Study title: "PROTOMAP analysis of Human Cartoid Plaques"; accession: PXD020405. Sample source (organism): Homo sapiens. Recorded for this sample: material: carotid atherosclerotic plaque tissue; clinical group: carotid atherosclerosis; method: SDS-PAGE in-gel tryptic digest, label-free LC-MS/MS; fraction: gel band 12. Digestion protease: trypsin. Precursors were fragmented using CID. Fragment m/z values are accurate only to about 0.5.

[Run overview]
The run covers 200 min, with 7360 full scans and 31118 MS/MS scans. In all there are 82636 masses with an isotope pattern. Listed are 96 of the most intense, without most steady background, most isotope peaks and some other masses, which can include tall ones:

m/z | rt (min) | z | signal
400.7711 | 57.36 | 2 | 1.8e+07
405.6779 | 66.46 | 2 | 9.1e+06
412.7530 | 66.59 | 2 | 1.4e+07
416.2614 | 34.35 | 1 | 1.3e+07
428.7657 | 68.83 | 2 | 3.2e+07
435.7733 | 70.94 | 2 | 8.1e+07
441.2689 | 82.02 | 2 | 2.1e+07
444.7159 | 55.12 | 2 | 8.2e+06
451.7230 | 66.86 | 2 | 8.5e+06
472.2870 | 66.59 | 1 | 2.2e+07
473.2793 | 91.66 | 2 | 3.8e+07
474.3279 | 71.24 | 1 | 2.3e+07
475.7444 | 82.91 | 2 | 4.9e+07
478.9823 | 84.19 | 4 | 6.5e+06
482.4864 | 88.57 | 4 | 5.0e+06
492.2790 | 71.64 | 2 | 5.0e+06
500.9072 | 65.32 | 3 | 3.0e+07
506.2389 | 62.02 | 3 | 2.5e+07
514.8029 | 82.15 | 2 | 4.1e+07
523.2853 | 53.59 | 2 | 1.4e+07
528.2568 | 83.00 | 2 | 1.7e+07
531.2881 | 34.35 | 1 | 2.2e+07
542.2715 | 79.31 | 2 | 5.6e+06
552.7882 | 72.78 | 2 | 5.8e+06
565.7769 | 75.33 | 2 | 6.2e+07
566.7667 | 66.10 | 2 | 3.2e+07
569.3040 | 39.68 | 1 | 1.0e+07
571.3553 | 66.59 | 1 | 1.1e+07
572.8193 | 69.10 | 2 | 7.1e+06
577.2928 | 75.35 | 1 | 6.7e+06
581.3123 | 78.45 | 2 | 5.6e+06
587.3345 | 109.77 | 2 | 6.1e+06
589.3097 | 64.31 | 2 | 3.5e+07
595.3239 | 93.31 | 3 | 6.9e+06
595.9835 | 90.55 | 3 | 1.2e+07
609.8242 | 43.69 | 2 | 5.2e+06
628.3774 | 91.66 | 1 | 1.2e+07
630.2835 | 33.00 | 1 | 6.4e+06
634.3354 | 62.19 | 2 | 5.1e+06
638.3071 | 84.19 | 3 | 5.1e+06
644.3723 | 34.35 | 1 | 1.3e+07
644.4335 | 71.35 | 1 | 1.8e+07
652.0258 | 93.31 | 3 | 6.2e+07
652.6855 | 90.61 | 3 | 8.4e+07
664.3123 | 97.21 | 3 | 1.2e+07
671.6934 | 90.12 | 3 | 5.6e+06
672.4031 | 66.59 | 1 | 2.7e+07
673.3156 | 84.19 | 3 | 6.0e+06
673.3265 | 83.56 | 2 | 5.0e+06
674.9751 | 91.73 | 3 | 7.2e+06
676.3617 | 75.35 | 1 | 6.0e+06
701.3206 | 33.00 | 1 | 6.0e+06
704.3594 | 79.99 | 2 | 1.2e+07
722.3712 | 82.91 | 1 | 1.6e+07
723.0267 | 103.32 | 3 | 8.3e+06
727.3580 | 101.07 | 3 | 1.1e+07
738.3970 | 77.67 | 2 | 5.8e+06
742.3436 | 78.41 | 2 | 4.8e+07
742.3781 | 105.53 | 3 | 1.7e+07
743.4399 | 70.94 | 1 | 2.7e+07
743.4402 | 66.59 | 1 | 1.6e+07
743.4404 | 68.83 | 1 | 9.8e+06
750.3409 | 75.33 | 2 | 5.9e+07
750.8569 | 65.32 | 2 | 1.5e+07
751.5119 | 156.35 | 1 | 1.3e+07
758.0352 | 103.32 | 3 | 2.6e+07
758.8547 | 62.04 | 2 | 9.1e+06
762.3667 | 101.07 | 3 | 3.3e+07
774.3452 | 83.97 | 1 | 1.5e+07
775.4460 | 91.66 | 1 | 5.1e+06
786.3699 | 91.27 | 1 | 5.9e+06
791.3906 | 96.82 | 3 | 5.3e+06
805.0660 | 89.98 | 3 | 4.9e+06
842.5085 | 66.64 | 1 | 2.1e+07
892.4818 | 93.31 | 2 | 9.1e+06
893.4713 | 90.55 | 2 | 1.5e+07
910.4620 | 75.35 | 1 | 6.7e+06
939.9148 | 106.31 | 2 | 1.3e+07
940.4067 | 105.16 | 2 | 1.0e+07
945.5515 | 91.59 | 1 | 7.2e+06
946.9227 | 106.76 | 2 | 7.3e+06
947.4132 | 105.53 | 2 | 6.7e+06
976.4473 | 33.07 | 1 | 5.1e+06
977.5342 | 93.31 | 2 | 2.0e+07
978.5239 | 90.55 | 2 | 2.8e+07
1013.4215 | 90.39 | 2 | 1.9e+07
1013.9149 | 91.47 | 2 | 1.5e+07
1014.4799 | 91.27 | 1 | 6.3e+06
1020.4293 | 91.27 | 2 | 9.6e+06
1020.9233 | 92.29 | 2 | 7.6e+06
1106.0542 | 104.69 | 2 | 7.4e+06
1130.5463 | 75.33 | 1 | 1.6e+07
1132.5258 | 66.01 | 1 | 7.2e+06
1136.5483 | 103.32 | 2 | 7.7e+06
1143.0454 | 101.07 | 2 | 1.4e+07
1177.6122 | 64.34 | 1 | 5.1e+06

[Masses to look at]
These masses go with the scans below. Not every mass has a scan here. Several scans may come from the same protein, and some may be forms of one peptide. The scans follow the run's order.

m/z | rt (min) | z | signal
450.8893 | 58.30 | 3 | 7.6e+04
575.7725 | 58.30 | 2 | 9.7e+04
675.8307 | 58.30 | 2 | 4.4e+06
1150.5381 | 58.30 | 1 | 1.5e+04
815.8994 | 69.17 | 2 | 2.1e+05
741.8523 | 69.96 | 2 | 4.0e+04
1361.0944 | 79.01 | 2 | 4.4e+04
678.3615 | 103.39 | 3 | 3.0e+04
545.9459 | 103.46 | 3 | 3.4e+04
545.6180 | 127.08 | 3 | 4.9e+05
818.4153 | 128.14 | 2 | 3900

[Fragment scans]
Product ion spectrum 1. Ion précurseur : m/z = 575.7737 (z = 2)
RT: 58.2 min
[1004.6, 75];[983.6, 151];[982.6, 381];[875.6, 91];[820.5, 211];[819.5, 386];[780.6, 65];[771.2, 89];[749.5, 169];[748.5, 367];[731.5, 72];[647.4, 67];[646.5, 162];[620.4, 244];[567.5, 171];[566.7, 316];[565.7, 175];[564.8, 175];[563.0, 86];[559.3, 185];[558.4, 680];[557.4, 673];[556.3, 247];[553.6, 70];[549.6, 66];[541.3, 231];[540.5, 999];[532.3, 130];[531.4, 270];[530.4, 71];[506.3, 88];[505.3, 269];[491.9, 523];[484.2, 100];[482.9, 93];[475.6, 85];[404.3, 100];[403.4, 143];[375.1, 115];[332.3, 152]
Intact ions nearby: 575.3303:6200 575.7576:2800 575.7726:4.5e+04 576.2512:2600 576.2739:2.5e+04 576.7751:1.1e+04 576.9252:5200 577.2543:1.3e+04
ID: APYAQDTQEK
Estimated confidence: 0.99
From: Apolipoprotein A-IV (APOA4, P06727)
Ion assignments: 332.3 (b3) | 375.1 (y6(2+)) | 403.4 (b4) | 404.3 (y3) | 491.9 (y8(2+)) | 505.3 (y4) | 506.3 (y4 iso1) | 531.4 (b5) | 540.5 (y9(2+)) | 566.7 (precursor-18(2+)) | 620.4 (y5) | 646.5 (b6) | 647.4 (b6 iso1) | 731.5 (y6-17) | 748.5 (y6) | 749.5 (y6 iso1) | 819.5 (y7) | 820.5 (y7 iso1) | 875.6 (b8) | 982.6 (y8) | 983.6 (y8 iso1) | 1004.6 (b9)

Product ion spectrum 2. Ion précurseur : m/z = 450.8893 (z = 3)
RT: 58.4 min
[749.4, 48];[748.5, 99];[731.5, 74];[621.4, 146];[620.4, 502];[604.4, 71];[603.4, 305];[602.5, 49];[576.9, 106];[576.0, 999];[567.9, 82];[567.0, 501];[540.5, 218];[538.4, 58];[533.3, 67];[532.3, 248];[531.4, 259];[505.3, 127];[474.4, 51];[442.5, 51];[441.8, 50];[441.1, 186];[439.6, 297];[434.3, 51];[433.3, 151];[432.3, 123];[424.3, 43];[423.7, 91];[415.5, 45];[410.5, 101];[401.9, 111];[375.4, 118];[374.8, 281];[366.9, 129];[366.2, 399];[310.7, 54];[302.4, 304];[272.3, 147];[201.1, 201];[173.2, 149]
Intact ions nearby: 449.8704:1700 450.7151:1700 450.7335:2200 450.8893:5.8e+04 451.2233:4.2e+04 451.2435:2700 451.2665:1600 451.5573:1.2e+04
Against scan 1, the neutral mass is about 200.11 Da heavier. The two peak together, so the shorter may have broken off the longer in the ion source. Recurring here: scan 1's y4, y5, y6, y6(2+) and y9(2+). Shifted by that mass: scan 1's b5 to 731.5 (b7 here).
ID: SLAPYAQDTQEK
Estimated confidence: 0.99
From: Apolipoprotein A-IV (APOA4, P06727)
Ion assignments: 173.2 (a2) | 201.1 (b2) | 272.3 (b3) | 302.4 (b6(2+)) | 310.7 (y5(2+)) | 366.2 (b7(2+)) | 374.8 (y6(2+)) | 410.5 (y7(2+)) | 423.7 (b8(2+)) | 474.4 (b9(2+)) | 505.3 (y4) | 531.4 (y9-18(2+)) | 538.4 (b10(2+)) | 540.5 (y9(2+)) | 567.0 (y10-18(2+)) | 576.0 (y10(2+)) | 620.4 (y5) | 621.4 (y5 iso1) | 731.5 (b7) | 748.5 (y6) | 749.4 (y6 iso1)

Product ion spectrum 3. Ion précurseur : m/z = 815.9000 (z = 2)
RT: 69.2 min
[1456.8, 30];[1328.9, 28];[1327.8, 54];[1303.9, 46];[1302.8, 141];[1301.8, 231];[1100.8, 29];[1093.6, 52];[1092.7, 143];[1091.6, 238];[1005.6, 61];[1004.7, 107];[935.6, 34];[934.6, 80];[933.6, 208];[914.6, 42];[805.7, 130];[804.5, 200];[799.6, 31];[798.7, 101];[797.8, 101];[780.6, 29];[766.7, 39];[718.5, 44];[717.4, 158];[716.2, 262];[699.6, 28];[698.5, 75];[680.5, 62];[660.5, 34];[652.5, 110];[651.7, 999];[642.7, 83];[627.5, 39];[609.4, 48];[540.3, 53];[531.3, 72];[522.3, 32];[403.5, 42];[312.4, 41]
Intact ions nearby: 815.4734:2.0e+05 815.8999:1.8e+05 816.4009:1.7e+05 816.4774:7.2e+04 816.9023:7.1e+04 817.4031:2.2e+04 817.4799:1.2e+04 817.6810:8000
ID: VTEPISAESGEQVER
Estimated confidence: 0.99
From: Apolipoprotein L1 (APOL1, O14791)
Ion assignments: 312.4 (b3-18) | 403.5 (y3) | 522.3 (b5-18) | 531.3 (y4) | 540.3 (b5) | 609.4 (b6-18) | 627.5 (b6) | 642.7 (y12-18(2+)) | 651.7 (y12(2+)) | 660.5 (y5) | 680.5 (b7-18) | 698.5 (b7) | 699.6 (b7 iso1) | 716.2 (y13(2+)) | 766.7 (y14(2+)) | 804.5 (y7) | 805.7 (y7 iso1) | 914.6 (b9) | 933.6 (y8) | 934.6 (y8 iso1) | 1004.7 (y9) | 1005.6 (y9 iso1) | 1091.6 (y10) | 1092.7 (y10 iso1) | 1100.8 (b11) | 1301.8 (y12) | 1302.8 (y12 iso1) | 1327.8 (b13) | 1328.9 (b13 iso1) | 1456.8 (b14)

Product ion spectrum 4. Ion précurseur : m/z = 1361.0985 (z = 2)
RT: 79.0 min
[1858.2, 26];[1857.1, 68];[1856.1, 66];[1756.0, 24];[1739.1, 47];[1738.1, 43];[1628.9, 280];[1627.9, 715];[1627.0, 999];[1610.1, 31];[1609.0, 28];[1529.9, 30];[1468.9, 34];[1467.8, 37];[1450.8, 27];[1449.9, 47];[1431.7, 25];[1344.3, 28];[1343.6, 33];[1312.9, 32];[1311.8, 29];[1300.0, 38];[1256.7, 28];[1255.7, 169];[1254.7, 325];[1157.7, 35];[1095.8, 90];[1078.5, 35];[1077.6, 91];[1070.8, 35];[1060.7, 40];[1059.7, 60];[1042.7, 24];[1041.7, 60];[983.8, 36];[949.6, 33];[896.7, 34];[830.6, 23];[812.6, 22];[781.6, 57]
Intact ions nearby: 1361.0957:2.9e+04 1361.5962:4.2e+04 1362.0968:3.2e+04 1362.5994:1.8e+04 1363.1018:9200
ID: SSSSVTTSETQPC[+71.0371]TPSSSDYSDLQR
Estimated confidence: 0.40
Could also be: other, probability 0.60
From: Vasodilator-stimulated phosphoprotein (VASP, P50552), if the peptide is right
Ion assignments: 781.6 (y6) | 896.7 (y7) | 949.6 (b10-18) | 983.8 (y8) | 1070.8 (y9) | 1077.6 (b11-18) | 1078.5 (b11-18 iso1) | 1095.8 (b11) | 1157.7 (y10) | 1254.7 (y11) | 1255.7 (y11 iso1) | 1449.9 (b14-18) | 1467.8 (b14) | 1468.9 (b14 iso1) | 1529.9 (y13) | 1609.0 (y14-18) | 1610.1 (y14-17) | 1627.0 (y14) | 1627.9 (y14 iso1) | 1738.1 (y15-17) | 1856.1 (y16) | 1857.1 (y16 iso1)

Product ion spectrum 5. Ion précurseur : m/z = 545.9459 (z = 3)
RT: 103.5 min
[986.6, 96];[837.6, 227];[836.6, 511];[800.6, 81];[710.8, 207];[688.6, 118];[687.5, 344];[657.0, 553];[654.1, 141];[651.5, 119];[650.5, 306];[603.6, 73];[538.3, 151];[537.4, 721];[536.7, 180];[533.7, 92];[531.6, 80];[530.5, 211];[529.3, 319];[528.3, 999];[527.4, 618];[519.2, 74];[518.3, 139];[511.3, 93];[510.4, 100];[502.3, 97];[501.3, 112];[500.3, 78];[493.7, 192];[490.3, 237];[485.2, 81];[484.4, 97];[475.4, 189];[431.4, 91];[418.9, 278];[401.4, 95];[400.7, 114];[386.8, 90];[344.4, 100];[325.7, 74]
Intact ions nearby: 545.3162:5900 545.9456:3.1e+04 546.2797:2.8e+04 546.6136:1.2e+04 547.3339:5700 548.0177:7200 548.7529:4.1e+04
ID: SELTQQLN[+0.9840]ALFQDK
Estimated confidence: 0.95
From: Apolipoprotein A-IV (APOA4, P06727)
Ion assignments: 325.7 (y5(2+)) | 400.7 (b7(2+)) | 418.9 (y7(2+)) | 431.4 (b4) | 475.4 (y8(2+)) | 493.7 (b9(2+)) | 537.4 (y4) | 538.3 (y4 iso1) | 603.6 (y10(2+)) | 650.5 (y5) | 651.5 (y5 iso1) | 654.1 (y11(2+)) | 687.5 (b6) | 688.6 (b6 iso1) | 710.8 (y12(2+)) | 800.6 (b7) | 836.6 (y7) | 837.6 (y7 iso1) | 986.6 (b9)

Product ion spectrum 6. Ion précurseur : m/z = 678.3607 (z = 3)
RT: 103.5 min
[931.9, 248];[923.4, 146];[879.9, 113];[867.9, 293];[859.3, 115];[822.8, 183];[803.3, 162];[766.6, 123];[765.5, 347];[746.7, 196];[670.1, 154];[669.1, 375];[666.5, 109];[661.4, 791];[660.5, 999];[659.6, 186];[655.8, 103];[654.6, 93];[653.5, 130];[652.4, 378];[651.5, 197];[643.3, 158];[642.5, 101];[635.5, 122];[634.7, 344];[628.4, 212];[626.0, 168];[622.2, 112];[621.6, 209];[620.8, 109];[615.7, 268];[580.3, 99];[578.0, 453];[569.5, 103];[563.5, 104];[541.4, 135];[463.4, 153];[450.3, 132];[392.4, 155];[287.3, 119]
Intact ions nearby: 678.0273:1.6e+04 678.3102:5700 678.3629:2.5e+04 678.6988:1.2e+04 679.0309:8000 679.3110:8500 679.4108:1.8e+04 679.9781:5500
ID: VAQELEEKLN[+0.9840]ILNNNYK
Estimated confidence: 0.30
Could also be: VAQELEEKLNILNN[+0.9840]NYK, probability 0.20; VAQELEEKLNILN[+0.9840]NNYK, probability 0.20; VAQELEEKLNILNNN[+0.9840]YK, probability 0.15
Same sequence; the site is what is uncertain.
From: Apolipoprotein L1 (APOL1, O14791)
Ion assignments (top candidate): 541.4 (b5) | 569.5 (b10-18(2+)) | 626.0 (b11-18(2+)) | 634.7 (b11(2+)) | 642.5 (a6) | 652.4 (y5) | 653.5 (y5 iso1) | 765.5 (y6) | 766.6 (y6 iso1) | 867.9 (y14(2+))

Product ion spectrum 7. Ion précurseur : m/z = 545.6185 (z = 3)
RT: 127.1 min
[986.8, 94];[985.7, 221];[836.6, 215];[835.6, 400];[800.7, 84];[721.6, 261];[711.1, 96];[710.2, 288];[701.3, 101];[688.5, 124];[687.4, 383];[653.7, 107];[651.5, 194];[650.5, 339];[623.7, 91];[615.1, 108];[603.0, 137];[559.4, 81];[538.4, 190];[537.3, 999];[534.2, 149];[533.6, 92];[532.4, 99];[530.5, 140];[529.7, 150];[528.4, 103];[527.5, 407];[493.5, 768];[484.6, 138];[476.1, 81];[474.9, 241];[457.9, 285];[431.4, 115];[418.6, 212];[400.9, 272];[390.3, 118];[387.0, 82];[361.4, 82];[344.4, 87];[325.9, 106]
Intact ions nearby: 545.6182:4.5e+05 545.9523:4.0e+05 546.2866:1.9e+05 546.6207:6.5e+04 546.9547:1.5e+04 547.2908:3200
Against scan 5, the neutral mass is about 0.98 Da lighter. Recurring here: scan 5's b7(2+), b9(2+), y4, y5, y5(2+), y7(2+), y8(2+) and y11(2+).
ID: SELTQQLNALFQDK
Estimated confidence: 0.99
From: Apolipoprotein A-IV (APOA4, P06727)
Ion assignments: 325.9 (y5(2+)) | 361.4 (y6(2+)) | 390.3 (y3) | 400.9 (b7(2+)) | 418.6 (y7(2+)) | 431.4 (b4) | 457.9 (b8(2+)) | 474.9 (y8(2+)) | 484.6 (b9-18(2+)) | 493.5 (b9(2+)) | 537.3 (y4) | 538.4 (y4 iso1) | 559.4 (b5) | 603.0 (y10(2+)) | 623.7 (b11(2+)) | 650.5 (y5) | 653.7 (y11(2+)) | 687.4 (b6) | 688.5 (b6 iso1) | 710.2 (y12(2+)) | 721.6 (y6) | 800.7 (b7) | 835.6 (y7) | 836.6 (y7 iso1) | 985.7 (b9) | 986.8 (b9 iso1)

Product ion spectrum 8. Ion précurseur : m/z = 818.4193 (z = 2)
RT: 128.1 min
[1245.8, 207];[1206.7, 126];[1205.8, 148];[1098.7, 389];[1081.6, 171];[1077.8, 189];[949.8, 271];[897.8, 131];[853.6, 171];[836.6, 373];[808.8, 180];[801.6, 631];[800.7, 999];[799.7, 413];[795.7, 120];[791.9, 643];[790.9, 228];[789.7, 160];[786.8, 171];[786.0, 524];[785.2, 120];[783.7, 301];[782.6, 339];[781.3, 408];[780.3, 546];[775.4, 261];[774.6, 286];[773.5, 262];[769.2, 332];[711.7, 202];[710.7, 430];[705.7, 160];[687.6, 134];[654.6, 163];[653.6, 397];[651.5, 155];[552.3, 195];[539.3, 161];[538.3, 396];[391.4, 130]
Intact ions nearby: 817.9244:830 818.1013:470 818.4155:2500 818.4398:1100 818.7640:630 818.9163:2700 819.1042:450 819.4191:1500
The same neutral mass as scan 5, in a different charge state, but 25 min later. A modification may sit on another residue here, which would move the fragments between the two sites. The peaks in common include that scan's b6, b7, y7 and y12(2+).
ID: SELTQQLNALFQ[+0.9840]DK
Estimated confidence: 0.95
From: Apolipoprotein A-IV (APOA4, P06727)
Ion assignments: 391.4 (y3) | 538.3 (y4) | 539.3 (y4 iso1) | 651.5 (y5) | 687.6 (b6) | 710.7 (y12(2+)) | 775.4 (y13(2+)) | 782.6 (b7-18) | 800.7 (b7) | 801.6 (b7 iso1) | 836.6 (y7) | 949.8 (y8) | 1077.8 (y9) | 1081.6 (b10-17) | 1098.7 (b10) | 1205.8 (y10) | 1206.7 (y10 iso1) | 1245.8 (b11)

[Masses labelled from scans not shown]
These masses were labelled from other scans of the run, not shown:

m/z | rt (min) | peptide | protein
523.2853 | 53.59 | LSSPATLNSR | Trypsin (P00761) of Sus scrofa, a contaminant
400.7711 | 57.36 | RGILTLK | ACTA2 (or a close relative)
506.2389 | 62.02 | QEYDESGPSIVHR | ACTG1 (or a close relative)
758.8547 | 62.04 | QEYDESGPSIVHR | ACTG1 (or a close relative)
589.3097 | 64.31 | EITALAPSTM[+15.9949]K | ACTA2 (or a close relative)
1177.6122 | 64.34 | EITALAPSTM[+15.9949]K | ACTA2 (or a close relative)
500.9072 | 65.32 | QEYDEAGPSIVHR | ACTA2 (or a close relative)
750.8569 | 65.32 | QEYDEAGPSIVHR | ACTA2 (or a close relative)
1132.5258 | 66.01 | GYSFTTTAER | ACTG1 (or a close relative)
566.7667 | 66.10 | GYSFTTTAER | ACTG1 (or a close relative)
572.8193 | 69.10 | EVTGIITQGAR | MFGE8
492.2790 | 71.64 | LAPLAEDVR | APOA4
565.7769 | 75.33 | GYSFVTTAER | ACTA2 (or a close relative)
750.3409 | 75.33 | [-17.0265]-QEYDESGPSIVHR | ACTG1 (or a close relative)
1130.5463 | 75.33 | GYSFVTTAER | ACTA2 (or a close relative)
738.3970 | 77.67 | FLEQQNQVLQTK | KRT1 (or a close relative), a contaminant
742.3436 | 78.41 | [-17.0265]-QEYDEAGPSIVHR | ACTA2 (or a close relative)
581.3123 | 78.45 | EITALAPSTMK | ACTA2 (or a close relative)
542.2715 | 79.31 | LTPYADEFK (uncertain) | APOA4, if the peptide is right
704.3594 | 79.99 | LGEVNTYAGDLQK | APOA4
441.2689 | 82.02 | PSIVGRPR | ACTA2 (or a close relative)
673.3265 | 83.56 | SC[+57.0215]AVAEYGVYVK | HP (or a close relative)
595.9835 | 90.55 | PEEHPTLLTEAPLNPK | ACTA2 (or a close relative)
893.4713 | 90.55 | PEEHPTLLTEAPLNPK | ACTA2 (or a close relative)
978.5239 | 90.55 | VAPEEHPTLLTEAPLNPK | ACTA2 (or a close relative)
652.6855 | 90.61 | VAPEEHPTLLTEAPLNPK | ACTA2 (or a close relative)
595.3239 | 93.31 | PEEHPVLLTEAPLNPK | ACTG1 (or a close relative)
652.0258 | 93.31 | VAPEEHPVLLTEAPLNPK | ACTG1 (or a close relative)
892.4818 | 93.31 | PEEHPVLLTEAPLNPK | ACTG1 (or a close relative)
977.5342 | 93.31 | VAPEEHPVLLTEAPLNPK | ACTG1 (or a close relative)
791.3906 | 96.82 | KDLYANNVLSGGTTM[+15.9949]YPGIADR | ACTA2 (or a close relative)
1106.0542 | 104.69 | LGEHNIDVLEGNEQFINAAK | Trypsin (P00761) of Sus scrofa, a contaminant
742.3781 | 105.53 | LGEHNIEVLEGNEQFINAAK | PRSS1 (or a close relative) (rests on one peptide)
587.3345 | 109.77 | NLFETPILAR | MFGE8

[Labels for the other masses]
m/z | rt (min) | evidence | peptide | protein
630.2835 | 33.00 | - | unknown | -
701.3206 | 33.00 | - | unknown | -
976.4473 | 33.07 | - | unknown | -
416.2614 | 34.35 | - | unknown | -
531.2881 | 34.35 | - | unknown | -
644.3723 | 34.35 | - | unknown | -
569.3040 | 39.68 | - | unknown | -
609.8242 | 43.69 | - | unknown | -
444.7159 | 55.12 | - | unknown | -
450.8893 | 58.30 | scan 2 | SLAPYAQDTQEK | APOA4
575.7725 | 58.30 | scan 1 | APYAQDTQEK | APOA4
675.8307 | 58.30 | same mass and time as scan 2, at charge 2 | SLAPYAQDTQEK | APOA4
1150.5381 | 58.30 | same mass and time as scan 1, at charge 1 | APYAQDTQEK | APOA4
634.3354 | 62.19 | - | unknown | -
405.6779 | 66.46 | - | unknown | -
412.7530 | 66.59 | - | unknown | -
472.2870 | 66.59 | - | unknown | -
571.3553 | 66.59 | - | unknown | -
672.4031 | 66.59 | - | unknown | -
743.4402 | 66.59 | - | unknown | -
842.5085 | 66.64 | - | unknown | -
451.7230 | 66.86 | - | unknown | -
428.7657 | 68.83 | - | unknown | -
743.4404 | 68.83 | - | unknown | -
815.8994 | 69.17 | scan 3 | VTEPISAESGEQVER | APOL1
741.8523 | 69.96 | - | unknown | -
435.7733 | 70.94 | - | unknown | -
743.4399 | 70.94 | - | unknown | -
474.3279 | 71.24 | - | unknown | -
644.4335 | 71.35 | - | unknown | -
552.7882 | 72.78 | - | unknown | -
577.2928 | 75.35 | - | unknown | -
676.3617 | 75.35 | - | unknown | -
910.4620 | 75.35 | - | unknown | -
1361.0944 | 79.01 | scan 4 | SSSSVTTSETQPC[+71.0371]TPSSSDYSDLQR (only a guess) | VASP, if the peptide is right
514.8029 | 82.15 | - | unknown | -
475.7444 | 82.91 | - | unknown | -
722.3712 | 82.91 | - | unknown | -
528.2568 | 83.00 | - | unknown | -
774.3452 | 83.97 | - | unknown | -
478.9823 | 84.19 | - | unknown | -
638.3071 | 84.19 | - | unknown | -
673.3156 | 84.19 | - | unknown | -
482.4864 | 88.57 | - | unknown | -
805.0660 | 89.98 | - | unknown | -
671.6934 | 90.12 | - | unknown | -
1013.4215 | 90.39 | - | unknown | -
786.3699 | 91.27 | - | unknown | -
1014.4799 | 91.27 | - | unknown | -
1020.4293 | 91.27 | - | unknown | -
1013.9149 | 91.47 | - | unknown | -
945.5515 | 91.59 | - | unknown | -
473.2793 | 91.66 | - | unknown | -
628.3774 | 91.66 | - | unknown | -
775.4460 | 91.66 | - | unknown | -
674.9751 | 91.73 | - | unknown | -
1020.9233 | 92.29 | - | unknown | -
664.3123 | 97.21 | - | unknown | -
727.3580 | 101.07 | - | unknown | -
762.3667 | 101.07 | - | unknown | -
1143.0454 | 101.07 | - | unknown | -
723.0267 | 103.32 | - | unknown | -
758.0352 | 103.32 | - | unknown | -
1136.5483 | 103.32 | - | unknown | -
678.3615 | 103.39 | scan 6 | VAQELEEKLN[+0.9840]ILNNNYK (site uncertain) | APOL1
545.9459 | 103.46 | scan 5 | SELTQQLN[+0.9840]ALFQDK | APOA4
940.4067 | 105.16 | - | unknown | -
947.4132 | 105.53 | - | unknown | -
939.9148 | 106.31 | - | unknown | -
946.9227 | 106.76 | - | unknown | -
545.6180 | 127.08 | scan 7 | SELTQQLNALFQDK | APOA4
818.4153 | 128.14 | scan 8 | SELTQQLNALFQ[+0.9840]DK | APOA4
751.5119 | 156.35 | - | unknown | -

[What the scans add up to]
- Scans 1, 2, 5, 7 and 8: 3 peptides of Apolipoprotein A-IV (APOA4, P06727). These scans cover residues 52-65 and 222-233 of its 396 residues.
- Scans 3 and 6: 2 peptides of Apolipoprotein L1 (APOL1, O14791). These scans cover residues 306-320 and 374-390 of its 398 residues.